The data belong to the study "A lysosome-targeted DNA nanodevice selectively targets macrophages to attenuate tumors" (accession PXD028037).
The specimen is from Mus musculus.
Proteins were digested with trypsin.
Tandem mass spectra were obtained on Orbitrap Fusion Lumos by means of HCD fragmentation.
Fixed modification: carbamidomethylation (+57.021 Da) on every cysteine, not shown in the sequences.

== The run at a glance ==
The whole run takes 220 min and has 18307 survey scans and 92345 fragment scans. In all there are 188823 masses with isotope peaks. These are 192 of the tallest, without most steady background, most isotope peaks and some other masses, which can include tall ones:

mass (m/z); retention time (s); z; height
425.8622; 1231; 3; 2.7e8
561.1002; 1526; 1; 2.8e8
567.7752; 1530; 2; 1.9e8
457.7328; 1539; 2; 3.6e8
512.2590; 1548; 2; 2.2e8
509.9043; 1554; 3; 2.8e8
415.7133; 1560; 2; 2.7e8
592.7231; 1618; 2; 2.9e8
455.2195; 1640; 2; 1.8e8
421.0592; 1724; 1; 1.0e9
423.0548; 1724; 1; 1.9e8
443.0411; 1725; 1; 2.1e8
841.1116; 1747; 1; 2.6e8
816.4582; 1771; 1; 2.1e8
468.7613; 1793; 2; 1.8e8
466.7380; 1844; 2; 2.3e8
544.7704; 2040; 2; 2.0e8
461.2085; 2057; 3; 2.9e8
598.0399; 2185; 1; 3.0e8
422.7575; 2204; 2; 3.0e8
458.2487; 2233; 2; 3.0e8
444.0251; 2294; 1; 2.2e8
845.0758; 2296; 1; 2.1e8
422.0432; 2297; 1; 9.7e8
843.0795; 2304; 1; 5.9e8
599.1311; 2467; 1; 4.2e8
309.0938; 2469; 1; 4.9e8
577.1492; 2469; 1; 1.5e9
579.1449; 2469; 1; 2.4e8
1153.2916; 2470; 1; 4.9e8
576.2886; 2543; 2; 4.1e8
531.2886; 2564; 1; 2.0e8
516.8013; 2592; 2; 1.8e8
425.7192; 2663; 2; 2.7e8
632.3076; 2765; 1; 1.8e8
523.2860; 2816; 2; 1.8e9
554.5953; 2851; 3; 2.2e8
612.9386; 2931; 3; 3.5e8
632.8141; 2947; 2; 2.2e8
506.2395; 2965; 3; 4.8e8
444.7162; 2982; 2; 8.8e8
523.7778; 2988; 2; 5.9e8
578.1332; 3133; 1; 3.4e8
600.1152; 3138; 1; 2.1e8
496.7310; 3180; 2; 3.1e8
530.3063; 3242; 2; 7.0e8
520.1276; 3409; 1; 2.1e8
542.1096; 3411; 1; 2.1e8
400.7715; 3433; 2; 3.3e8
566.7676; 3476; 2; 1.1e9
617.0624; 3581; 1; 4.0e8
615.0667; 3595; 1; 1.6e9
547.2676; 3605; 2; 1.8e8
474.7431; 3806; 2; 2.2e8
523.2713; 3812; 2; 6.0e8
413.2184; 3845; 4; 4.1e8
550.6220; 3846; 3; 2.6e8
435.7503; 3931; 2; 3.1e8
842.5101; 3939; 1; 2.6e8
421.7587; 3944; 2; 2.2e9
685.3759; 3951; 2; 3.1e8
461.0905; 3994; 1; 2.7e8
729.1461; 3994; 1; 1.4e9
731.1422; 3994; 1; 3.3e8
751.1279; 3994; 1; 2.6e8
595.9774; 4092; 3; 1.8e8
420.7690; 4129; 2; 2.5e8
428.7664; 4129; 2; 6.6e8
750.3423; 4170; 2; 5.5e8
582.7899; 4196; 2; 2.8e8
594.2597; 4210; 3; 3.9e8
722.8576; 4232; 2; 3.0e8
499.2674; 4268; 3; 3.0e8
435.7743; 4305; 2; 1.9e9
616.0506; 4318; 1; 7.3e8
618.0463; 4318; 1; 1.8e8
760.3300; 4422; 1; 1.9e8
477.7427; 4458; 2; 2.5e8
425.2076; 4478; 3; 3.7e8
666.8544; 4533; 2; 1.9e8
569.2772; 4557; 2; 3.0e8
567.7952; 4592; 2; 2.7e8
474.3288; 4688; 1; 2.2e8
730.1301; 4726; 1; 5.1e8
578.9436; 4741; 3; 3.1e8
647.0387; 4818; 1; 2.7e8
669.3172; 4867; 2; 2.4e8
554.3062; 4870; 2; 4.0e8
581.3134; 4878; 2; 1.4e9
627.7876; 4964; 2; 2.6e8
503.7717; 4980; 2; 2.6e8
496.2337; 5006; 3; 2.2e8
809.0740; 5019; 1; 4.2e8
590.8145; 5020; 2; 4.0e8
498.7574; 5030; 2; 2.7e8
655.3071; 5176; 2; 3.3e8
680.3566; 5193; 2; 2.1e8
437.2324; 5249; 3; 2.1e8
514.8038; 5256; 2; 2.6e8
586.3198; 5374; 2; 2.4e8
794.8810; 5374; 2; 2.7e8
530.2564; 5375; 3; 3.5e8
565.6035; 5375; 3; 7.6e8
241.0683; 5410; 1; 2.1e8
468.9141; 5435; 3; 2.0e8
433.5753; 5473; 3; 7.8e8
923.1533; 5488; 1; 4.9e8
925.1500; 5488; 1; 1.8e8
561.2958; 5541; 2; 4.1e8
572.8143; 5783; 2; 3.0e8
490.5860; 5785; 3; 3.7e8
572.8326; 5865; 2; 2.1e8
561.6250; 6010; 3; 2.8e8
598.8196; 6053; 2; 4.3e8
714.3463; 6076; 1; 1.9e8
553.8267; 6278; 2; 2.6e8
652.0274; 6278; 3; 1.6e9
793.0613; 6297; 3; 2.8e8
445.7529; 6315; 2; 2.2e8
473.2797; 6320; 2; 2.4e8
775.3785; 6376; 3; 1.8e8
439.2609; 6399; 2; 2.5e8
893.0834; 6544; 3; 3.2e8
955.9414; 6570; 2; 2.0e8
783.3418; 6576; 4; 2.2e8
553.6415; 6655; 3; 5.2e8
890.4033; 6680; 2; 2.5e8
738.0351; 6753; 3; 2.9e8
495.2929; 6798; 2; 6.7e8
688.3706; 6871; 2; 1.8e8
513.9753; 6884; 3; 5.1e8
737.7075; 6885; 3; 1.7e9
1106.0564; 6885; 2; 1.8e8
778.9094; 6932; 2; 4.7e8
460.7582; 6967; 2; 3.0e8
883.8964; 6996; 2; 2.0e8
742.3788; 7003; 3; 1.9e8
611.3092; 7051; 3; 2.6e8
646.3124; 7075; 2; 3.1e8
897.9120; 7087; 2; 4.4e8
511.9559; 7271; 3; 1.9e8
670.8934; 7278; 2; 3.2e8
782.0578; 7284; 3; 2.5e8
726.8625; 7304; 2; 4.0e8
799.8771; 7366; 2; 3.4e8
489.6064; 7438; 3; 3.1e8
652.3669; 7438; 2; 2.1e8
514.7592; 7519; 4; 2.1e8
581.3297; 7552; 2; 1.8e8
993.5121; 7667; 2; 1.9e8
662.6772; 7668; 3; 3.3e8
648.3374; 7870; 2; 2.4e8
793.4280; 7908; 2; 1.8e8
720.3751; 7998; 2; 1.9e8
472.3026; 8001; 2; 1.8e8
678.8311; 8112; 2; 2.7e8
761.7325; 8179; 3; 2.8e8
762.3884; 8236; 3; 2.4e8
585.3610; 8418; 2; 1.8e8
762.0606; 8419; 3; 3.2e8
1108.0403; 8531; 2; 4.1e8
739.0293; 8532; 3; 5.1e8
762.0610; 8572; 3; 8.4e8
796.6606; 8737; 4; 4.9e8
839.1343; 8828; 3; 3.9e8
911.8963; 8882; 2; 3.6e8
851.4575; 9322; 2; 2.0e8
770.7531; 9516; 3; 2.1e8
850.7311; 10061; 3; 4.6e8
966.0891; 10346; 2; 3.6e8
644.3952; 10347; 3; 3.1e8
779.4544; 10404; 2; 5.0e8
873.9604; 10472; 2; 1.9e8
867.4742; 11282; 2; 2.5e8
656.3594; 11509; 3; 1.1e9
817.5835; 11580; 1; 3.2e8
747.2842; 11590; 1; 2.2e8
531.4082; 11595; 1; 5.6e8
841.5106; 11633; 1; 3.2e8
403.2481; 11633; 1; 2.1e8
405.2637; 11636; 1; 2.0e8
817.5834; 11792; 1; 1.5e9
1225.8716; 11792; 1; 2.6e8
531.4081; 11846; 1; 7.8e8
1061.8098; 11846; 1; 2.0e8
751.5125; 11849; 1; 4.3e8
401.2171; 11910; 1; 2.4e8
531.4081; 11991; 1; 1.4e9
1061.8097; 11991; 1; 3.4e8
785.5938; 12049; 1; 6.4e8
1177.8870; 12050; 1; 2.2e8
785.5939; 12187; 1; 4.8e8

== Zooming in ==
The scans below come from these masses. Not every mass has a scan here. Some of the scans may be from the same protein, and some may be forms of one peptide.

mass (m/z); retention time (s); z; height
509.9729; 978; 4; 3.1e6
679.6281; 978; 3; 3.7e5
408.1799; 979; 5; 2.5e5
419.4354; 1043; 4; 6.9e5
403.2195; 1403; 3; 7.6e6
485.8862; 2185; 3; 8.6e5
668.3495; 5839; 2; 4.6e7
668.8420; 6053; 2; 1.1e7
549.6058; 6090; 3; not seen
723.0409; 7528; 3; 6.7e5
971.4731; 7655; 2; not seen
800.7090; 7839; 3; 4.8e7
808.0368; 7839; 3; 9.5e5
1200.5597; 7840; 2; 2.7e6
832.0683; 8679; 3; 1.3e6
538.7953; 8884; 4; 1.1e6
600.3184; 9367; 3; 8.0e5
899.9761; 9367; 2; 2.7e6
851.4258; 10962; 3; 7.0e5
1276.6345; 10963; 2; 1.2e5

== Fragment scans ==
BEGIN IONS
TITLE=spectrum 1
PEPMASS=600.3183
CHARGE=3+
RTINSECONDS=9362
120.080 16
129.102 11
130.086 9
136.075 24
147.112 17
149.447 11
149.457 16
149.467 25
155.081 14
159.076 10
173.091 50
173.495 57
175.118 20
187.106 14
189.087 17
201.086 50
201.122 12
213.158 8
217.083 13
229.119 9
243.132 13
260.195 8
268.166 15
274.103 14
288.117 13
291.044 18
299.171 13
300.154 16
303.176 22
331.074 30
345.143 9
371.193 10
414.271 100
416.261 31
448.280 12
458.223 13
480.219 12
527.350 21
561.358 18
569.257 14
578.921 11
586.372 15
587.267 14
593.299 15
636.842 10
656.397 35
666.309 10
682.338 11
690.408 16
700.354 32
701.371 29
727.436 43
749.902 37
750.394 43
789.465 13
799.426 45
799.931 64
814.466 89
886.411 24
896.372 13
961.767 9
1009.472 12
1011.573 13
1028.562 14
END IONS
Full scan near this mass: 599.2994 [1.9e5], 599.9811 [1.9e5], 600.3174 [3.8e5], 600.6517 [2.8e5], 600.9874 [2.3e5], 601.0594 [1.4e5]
Candidates, best first:
  SEGALELADVSAELPGLK - 0.99
Assigned peaks:
129.102 → y1-18
130.086 → y1-17
147.112 → y1
189.087 → a2
217.083 → b2
260.195 → y2
268.166 → internal LPG
274.103 → b3
288.117 → internal SAE
300.154 → internal LAD
345.143 → b4
371.193 → internal EGAL
414.271 → y4
458.223 → b5
527.350 → y5
569.257 → b6-18
587.267 → b6
656.397 → y6
682.338 → b7-18
700.354 → b7
727.436 → y7
814.466 → y8
886.411 → b9
1028.562 → y10

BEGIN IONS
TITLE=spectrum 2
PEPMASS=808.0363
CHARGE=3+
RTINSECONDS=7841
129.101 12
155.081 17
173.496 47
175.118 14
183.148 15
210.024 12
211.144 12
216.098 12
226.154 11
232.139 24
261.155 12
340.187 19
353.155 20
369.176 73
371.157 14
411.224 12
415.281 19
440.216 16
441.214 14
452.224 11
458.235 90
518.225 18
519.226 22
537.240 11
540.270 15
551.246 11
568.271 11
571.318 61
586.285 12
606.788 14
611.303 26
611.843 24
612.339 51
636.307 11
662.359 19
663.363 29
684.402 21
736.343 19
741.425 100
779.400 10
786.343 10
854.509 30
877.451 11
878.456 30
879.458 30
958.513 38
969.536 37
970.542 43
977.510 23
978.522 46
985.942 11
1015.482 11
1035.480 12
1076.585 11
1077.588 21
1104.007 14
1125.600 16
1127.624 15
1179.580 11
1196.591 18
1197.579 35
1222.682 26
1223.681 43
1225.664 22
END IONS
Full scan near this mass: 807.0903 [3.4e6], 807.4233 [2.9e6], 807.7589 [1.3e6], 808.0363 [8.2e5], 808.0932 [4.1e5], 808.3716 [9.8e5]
Candidates, best first: no reliable match

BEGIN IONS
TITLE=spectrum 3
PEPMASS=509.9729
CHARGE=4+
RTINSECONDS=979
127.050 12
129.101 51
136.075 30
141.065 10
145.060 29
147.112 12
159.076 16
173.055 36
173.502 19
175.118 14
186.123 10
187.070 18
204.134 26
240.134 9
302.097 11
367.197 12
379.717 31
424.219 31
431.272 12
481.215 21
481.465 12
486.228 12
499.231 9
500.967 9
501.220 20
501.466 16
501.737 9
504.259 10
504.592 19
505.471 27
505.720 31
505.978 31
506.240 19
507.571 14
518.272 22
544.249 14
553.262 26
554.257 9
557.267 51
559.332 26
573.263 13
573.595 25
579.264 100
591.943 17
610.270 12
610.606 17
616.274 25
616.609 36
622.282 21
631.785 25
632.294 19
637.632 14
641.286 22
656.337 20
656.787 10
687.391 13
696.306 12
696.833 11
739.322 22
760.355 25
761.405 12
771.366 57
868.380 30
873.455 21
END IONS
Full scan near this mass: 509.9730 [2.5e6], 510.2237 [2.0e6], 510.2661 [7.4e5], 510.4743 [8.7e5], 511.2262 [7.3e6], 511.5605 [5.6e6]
Candidates, best first:
  DGESEKEHEKEGEEGYGK - 0.99
Assigned peaks:
129.101 → y1-18
136.075 → immonium Y
145.060 → a2
147.112 → y1
173.055 → b2
186.123 → y2-18
204.134 → y2
302.097 → b3
367.197 → y3
424.219 → y4
481.215 → y17(4+)
481.465 → y17(4+)+i
505.471 → parent-18(4+)
505.720 → parent-17(4+)
553.262 → y5
554.257 → y10-18(2+)
579.264 → y15(3+)
622.282 → y16(3+)
631.785 → y11(2+)
641.286 → y17(3+)
696.306 → y12(2+)
739.322 → y7
760.355 → y13(2+)

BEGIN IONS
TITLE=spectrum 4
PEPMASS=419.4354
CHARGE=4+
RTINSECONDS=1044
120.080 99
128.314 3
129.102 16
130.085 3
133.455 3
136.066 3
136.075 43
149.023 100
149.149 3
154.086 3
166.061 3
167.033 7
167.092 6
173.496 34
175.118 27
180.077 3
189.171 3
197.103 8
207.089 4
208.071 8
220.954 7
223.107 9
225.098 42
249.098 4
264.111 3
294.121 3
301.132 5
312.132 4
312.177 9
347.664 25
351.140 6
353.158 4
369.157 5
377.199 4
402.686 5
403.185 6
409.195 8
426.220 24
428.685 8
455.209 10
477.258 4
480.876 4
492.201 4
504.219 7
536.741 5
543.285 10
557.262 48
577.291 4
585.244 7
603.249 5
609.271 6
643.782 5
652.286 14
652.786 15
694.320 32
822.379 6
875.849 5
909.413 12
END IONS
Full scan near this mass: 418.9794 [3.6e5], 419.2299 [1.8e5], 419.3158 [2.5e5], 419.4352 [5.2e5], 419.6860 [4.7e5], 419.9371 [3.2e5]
Candidates, best first:
  FSHSGSYSQHMNHR - 0.99
Assigned peaks:
120.080 → immonium F
136.075 → immonium Y
175.118 → y1
197.103 → internal SH-28
207.089 → internal SH-18
225.098 → internal SH
294.121 → internal SHS-18
312.132 → internal SHS
312.177 → y2
347.664 → y5(2+)
353.158 → internal SQH
403.185 → y6-17(2+)
409.195 → y3-17
426.220 → y3
455.209 → y7(2+)
480.876 → y12(3+)
536.741 → y8(2+)
557.262 → y4
585.244 → b6-18
603.249 → b6
652.286 → y11(2+)
652.786 → y11(2+)+i
694.320 → y5
822.379 → y6
909.413 → y7

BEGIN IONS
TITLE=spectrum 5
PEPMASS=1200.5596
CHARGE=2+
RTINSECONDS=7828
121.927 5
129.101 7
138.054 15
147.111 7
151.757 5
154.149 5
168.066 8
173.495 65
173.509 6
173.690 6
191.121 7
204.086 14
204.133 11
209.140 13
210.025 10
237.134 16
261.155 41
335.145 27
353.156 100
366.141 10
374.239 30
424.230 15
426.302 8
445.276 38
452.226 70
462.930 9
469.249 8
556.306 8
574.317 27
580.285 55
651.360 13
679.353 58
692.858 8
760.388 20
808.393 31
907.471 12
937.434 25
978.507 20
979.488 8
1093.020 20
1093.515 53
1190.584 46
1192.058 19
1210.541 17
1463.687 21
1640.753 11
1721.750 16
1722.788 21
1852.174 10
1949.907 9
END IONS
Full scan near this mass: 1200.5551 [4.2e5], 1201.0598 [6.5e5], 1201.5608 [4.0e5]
Candidates, best first:
  SQHVQVEEGSEPDAFWEALGGK - 0.99
Assigned peaks:
129.101 → y1-18
147.111 → y1
204.133 → y2
209.140 → internal HV-28
237.134 → internal HV
261.155 → y3
335.145 → b3-18
353.156 → b3
374.239 → y4
424.230 → a4
445.276 → y5
452.226 → b4
556.306 → y6-18
574.317 → y6
580.285 → b5
651.360 → a6
679.353 → b6
760.388 → y7
808.393 → b7
907.471 → y8
937.434 → b8
978.507 → y9
1093.020 → y20(2+)
1093.515 → y10
1190.584 → y11
1192.058 → parent-17(2+)
1210.541 → b11
1463.687 → y14
1721.750 → y16

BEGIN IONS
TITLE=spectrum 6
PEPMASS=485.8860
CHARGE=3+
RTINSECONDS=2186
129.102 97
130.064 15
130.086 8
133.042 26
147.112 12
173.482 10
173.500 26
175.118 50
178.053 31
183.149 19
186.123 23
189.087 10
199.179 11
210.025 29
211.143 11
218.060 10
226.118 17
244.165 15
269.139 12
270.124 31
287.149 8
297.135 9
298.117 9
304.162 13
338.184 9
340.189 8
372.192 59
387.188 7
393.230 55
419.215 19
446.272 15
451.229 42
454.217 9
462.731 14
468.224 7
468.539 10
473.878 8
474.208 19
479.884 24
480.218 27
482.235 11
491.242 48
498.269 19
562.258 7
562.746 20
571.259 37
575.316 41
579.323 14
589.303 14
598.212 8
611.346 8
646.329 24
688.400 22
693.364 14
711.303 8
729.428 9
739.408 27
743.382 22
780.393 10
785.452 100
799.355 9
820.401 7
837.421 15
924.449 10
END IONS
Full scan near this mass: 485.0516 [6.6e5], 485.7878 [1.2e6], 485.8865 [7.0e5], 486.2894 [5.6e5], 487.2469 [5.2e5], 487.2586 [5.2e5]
Candidates, best first:
  QWCGSGSNKFER - 0.99
Assigned peaks:
133.042 → immonium C(cam)
175.118 → y1
226.118 → y3(2+)
287.149 → a2
297.135 → b2-18
298.117 → b2-17
304.162 → y2
338.184 → y5-18(2+)
419.215 → y7(2+)
451.229 → y3
454.217 → y8-17(2+)
462.731 → y8(2+)
479.884 → parent-18(3+)
480.218 → parent-17(3+)
482.235 → y9-18(2+)
491.242 → y9(2+)
562.258 → y10-18(2+)
562.746 → y10-17(2+)
571.259 → y10(2+)
579.323 → y4
693.364 → y5
780.393 → y6
820.401 → y7-17
837.421 → y7
924.449 → y8

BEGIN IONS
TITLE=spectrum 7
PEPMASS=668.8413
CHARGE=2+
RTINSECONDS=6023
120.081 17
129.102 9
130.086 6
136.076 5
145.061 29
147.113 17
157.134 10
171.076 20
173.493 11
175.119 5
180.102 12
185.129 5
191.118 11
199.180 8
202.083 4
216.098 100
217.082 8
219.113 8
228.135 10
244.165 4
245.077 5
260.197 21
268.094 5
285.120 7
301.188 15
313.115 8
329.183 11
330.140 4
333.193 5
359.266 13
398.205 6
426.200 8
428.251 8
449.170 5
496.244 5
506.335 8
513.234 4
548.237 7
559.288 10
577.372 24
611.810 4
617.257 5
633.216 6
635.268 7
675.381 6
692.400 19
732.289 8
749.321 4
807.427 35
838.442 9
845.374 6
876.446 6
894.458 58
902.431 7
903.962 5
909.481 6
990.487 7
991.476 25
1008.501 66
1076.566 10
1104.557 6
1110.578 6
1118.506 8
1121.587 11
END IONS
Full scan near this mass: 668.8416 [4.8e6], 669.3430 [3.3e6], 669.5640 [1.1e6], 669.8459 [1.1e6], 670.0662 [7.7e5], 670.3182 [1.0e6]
Candidates, best first:
  SGALNSN[Deamidated]DAFVLK - 0.99
Assigned peaks:
120.081 → immonium F
129.102 → y1-18
130.086 → y1-17
145.061 → b2
147.113 → y1
157.134 → internal AL-28
185.129 → internal AL
191.118 → internal AF-28
202.083 → internal NS
216.098 → b3
219.113 → internal AF
228.135 → internal LN
260.197 → y2
301.188 → a4
329.183 → b4
359.266 → y3
426.200 → b5-17
449.170 → internal N[Deamidated]DAF
496.244 → y9-17(2+)
506.335 → y4
513.234 → b6-17
577.372 → y5
692.400 → y6
807.427 → y7
876.446 → y8-18
894.458 → y8
990.487 → y9-18
991.476 → y9-17
1008.501 → y9
1104.557 → y10-17
1121.587 → y10

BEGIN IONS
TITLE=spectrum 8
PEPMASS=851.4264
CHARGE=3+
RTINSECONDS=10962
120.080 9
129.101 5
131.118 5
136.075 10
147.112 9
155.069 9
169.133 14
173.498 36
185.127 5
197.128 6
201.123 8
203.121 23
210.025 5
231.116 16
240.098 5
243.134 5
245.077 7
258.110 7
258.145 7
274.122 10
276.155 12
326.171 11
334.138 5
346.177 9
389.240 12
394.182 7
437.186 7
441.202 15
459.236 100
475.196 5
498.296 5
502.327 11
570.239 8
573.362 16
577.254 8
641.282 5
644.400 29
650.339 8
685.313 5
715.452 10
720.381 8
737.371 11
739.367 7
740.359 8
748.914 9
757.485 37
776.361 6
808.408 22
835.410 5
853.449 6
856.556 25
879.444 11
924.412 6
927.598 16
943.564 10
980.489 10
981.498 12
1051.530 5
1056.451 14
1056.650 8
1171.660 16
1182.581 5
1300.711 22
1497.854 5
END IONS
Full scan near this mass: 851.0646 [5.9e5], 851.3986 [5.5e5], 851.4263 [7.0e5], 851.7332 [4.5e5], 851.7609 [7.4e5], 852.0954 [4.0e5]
Candidates, best first:
  MVYSTCSLNPVEDEAVIAALLEK - 0.99
Assigned peaks:
129.101 → y1-18
136.075 → immonium Y
147.112 → y1
203.121 → a2
231.116 → b2
258.145 → y2-18
276.155 → y2
326.171 → internal PVE
389.240 → y3
394.182 → b3
441.202 → internal PVED
475.196 → internal CSLN
502.327 → y4
570.239 → internal PVEDE
573.362 → y5
641.282 → internal PVEDEA
644.400 → y6
748.914 → y14(2+)
757.485 → y7
856.556 → y8
924.412 → b8-18
927.598 → y9
1056.451 → b9
1056.650 → y10
1171.660 → y11
1300.711 → y12
Probably co-isolated: LCYVALDFEQEMATAASSSSLEK, 3+, precursor 850.73. Ions: b2 274.122, b3 437.186, y6 650.339, b6 720.381, y7 737.371, y8 808.408, b7 835.410, y9 879.444, y10 980.489, y11 1051.530

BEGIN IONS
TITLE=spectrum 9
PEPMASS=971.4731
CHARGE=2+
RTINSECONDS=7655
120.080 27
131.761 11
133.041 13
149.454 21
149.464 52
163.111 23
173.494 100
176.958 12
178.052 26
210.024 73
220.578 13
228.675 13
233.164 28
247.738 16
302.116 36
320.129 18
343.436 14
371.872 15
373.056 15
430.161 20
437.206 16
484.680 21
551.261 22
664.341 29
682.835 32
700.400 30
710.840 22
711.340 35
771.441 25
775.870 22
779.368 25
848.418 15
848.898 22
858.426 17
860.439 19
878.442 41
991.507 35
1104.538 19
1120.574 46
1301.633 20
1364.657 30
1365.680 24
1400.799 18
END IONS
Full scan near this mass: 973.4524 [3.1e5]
Candidates, best first: unknown

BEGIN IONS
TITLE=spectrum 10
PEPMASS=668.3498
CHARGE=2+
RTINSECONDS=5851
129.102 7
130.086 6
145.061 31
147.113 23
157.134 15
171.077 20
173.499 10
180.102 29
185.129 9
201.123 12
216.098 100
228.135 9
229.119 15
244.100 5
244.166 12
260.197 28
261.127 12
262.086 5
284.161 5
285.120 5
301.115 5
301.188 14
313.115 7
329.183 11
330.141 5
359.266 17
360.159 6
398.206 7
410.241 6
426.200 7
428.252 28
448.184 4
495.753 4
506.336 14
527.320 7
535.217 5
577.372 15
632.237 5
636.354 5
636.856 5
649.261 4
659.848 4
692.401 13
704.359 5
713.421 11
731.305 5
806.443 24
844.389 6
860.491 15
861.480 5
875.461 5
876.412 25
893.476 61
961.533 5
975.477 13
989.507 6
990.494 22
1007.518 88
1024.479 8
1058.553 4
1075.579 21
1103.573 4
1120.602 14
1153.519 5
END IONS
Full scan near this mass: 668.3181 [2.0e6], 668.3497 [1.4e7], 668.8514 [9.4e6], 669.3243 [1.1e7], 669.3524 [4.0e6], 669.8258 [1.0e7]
Against scan 7, this peptide measures about 0.98 Da lighter. Shared peaks include scan 7's b3, b4, y1, y2, y3, y4, y5 and y6. Moved by the same mass: scan 7's y7 to 806.443, y8 to 893.476, y9 to 1007.518, y10 to 1120.602.
Candidates, best first:
  SGALNSNDAFVLK - 0.99
Assigned peaks:
129.102 → y1-18
130.086 → y1-17
145.061 → b2
147.113 → y1
157.134 → internal AL-28
185.129 → internal AL
216.098 → b3
228.135 → internal LN
260.197 → y2
301.115 → internal NDA
301.188 → a4
329.183 → b4
359.266 → y3
426.200 → b5-17
448.184 → internal NDAF
495.753 → y9-17(2+)
506.336 → y4
577.372 → y5
692.401 → y6
806.443 → y7
875.461 → y8-18
893.476 → y8
989.507 → y9-18
990.494 → y9-17
1007.518 → y9
1103.573 → y10-17
1120.602 → y10
Probably co-isolated: IM[Oxidation]NTFSVVPSPK, 2+, precursor 668.35. Ions: y2 244.166, b2 261.127, y4 428.252, y5 527.320, y7 713.421, y8 860.491, y9 961.533, y10 1075.579

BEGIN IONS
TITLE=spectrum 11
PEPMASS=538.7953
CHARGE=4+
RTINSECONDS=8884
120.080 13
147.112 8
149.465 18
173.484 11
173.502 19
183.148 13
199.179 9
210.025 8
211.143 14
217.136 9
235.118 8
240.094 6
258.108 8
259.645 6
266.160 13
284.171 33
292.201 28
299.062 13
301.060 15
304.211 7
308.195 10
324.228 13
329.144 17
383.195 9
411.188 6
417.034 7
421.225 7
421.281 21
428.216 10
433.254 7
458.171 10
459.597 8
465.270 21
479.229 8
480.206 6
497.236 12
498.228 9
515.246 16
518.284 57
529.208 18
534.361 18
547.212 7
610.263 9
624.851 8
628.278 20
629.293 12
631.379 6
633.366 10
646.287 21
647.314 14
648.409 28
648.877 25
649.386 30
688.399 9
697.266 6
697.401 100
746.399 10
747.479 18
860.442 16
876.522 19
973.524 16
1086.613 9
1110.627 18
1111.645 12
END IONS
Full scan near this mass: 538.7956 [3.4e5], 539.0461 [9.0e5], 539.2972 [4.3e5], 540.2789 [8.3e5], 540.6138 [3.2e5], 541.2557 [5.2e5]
Candidates, best first:
  QEAVSMIPPLLLNVEPHHK - 0.99
Assigned peaks:
147.112 → y1
183.148 → internal IP-28
211.143 → internal IP
235.118 → internal PH
240.094 → b2-18
258.108 → b2
259.645 → y4(2+)
266.160 → y2-18
284.171 → y2
308.195 → internal IPP
324.228 → internal PLL
329.144 → b3
411.188 → b4-17
421.225 → y3
421.281 → internal IPPL
428.216 → b4
465.270 → y12(3+)
497.236 → b5-18
498.228 → b5-17
515.246 → b5
518.284 → y4
534.361 → internal PPLLL
628.278 → b6-18
646.287 → b6
647.314 → y5
648.409 → internal PPLLLN
648.877 → y11(2+)
688.399 → y12-18(2+)
697.401 → y12(2+)
746.399 → y6
860.442 → y7
973.524 → y8
1086.613 → y9

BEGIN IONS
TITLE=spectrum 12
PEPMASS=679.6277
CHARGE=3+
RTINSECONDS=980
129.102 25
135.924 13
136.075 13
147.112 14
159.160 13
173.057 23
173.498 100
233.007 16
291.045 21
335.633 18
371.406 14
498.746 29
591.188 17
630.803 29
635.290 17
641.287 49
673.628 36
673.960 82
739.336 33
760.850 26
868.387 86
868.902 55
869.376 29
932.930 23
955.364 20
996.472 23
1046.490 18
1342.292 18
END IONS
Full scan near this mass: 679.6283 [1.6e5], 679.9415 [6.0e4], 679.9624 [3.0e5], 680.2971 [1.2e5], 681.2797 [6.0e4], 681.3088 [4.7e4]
The same neutral mass as scan 3, in a different charge state and at about the same time. Shared peaks include scan 3's b2, y1, y7 and y17(3+).
Candidates, best first:
  DGESEKEHEKEGEEGYGK - 0.90
Assigned peaks:
129.102 → y1-18
136.075 → immonium Y
147.112 → y1
173.057 → b2
498.746 → y9(2+)
641.287 → y17(3+)
673.628 → parent-18(3+)
673.960 → parent-17(3+)
739.336 → y7
868.387 → y15(2+)
932.930 → y16(2+)
996.472 → y9

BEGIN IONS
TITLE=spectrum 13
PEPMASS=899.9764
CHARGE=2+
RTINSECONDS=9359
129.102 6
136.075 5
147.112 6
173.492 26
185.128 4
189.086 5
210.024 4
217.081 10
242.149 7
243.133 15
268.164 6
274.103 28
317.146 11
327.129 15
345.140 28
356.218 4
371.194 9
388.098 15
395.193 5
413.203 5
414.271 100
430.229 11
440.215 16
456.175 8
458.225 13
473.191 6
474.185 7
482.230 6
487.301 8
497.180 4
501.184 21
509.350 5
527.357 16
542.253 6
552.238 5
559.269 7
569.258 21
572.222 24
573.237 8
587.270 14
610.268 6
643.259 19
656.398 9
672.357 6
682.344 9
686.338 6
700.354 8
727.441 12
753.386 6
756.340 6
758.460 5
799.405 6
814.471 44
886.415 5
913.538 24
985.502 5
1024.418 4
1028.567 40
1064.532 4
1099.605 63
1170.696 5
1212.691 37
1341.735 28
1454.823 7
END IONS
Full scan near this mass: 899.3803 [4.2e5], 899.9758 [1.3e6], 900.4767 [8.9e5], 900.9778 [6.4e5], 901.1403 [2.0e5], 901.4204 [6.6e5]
Same neutral mass as scan 1, in a different charge state and at about the same time. Shared peaks include scan 1's b9, y1, y4, y5, y6, y7, y8 and y10.
Candidates, best first:
  SEGALELADVSAELPGLK - 0.99
Assigned peaks:
129.102 → y1-18
147.112 → y1
185.128 → internal AL
189.086 → a2
217.081 → b2
242.149 → internal GAL
243.133 → internal LE
268.164 → internal LPG
274.103 → b3
317.146 → a4
327.129 → b4-18
345.140 → b4
356.218 → internal LEL
371.194 → internal EGAL
414.271 → y4
430.229 → a5
440.215 → b5-18
458.225 → b5
527.357 → y5
569.258 → b6-18
587.270 → b6
656.398 → y6
672.357 → a7
682.344 → b7-18
700.354 → b7
727.441 → y7
753.386 → b8-18
814.471 → y8
886.415 → b9
913.538 → y9
985.502 → b10
1028.567 → y10
1099.605 → y11
1212.691 → y12
1341.735 → y13
1454.823 → y14

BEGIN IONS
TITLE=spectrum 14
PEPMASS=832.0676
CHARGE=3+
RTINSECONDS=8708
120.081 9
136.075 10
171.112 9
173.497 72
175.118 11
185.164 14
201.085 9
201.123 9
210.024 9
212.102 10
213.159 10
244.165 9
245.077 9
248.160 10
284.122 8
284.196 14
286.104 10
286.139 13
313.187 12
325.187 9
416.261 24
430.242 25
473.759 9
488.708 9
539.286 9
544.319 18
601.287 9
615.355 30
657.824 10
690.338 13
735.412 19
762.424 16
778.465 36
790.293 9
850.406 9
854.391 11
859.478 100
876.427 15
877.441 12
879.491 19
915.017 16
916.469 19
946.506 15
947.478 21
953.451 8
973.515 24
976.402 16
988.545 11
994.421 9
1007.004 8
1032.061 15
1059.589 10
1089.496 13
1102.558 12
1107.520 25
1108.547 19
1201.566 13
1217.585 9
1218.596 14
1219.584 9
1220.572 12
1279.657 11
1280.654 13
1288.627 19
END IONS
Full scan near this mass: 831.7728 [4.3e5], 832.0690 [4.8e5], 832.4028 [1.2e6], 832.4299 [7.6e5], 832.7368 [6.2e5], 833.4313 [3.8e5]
Candidates, best first:
  VSN[Deamidated]GAGSM[Oxidation]SVSLVADENPFAQGALR - 0.90
Assigned peaks:
120.081 → immonium F
175.118 → y1
284.122 → b3-18
284.196 → internal LVA
286.139 → internal VAD
416.261 → y4
430.242 → y8(2+)
544.319 → y5
615.355 → y6
762.424 → y7
859.478 → y8
973.515 → y9
976.402 → b11-18
994.421 → b11
1089.496 → b12-18
1102.558 → y10
1217.585 → y11
1218.596 → y11+i
1288.627 → y12

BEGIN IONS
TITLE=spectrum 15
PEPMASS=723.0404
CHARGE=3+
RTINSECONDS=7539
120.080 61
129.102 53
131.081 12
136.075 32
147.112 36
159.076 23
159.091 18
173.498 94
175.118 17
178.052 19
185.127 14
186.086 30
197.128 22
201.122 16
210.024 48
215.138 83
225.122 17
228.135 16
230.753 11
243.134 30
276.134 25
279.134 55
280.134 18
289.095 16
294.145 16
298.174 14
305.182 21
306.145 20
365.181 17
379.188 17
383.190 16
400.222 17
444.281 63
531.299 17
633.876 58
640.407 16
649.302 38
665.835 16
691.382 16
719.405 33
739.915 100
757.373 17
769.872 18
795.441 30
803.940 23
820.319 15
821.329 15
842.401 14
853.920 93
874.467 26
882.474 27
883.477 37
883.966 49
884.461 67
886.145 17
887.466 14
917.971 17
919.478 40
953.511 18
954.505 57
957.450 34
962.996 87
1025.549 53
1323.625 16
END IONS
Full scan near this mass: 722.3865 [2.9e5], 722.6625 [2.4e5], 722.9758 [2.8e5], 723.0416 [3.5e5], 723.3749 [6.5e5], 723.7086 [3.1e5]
Candidates, best first:
  ELSACQPDIRDELPVPSIK - 0.99
Assigned peaks:
129.102 → y1-18
147.112 → y1
215.138 → a2
225.122 → b2-18
243.134 → b2
298.174 → internal PSI
383.190 → b4-18
444.281 → y4
633.876 → y11(2+)
640.407 → y6
691.382 → y12(2+)
739.915 → y13(2+)
795.441 → y14-17(2+)
803.940 → y14(2+)
853.920 → b15-17(2+)
883.966 → y15(2+)
884.461 → y15(2+)+i
919.478 → y16(2+)
962.996 → y17(2+)

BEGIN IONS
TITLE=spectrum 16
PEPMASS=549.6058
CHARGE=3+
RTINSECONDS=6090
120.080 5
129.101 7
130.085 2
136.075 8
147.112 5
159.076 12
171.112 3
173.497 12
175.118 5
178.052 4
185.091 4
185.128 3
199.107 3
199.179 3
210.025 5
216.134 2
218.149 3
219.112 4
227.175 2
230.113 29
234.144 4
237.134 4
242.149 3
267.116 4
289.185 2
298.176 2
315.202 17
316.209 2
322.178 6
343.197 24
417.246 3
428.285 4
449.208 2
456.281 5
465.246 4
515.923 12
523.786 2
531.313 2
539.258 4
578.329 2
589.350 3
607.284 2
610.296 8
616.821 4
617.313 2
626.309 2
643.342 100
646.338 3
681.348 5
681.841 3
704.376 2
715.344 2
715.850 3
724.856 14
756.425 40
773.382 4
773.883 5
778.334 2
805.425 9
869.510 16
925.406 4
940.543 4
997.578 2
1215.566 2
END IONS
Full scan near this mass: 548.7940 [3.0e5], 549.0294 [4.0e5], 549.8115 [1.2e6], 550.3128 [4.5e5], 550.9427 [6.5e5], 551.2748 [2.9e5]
Candidates, best first:
  TPSEADRWLEEVSK - 0.99
Assigned peaks:
129.101 → y1-18
130.085 → y1-17
147.112 → y1
171.112 → a2
199.107 → b2
216.134 → y2-18
234.144 → y2
315.202 → y3-18
515.923 → y13(3+)
523.786 → y8(2+)
616.821 → y10(2+)
681.348 → y11(2+)
704.376 → y6
715.850 → y12-18(2+)
724.856 → y12(2+)
773.382 → y13(2+)
773.883 → y13(2+)+i
925.406 → b8-18
Probably co-isolated: TGAIIPELER, 2+, precursor 549.81. Ions: b2 159.076, y1 175.118, b3 230.113, b4 343.197, y3 417.246, b5 456.281, y5 643.342, y6 756.425, y7 869.510, y8 940.543

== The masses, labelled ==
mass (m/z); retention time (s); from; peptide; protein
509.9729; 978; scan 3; DGESEKEHEKEGEEGYGK; Zeb2
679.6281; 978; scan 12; DGESEKEHEKEGEEGYGK; Zeb2
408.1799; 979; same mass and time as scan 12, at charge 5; DGESEKEHEKEGEEGYGK; Zeb2
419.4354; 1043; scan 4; FSHSGSYSQHMNHR; Zeb2 (or a close relative)
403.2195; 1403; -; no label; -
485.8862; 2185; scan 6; QWCGSGSNKFER; Gsn
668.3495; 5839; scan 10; SGALNSNDAFVLK; Gsn
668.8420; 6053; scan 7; SGALNSN[Deamidated]DAFVLK; Gsn
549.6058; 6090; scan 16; TPSEADRWLEEVSK; Numb
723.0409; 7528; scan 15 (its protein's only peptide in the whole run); ELSACQPDIRDELPVPSIK; Zfyve16 (rests on one peptide)
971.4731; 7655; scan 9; no label; -
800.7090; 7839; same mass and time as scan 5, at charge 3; SQHVQVEEGSEPDAFWEALGGK; Gsn
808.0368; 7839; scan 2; no label; -
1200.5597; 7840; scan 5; SQHVQVEEGSEPDAFWEALGGK; Gsn
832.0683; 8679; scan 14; VSN[Deamidated]GAGSM[Oxidation]SVSLVADENPFAQGALR; Gsn
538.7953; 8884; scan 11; QEAVSMIPPLLLNVEPHHK; Nsun2
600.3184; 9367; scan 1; SEGALELADVSAELPGLK; Nsun2
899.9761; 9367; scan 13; SEGALELADVSAELPGLK; Nsun2
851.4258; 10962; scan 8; MVYSTCSLNPVEDEAVIAALLEK; Nsun2
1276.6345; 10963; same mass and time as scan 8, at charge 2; MVYSTCSLNPVEDEAVIAALLEK; Nsun2

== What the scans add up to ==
- Scans 1, 8, 11 and 13: 3 peptides of RNA cytosine C(5)-methyltransferase NSUN2 (Nsun2, Q1HFZ0). These scans cover residues 161-179 and 316-356 of its 757 residues.
- Scans 3, 4 and 12: 2 peptides of Zinc finger E-box-binding homeobox 2 (Zeb2, Q9R0G7). These scans cover residues 1064-1077 and 1133-1150 of its 1215 residues. 1 of the peptides could also come from a close relative.
- Scans 5, 6, 7, 10 and 14: 4 peptides of Gelsolin (Gsn, P13020). These scans cover residues 224-235, 301-325, 583-595 and 625-646 of its 780 residues.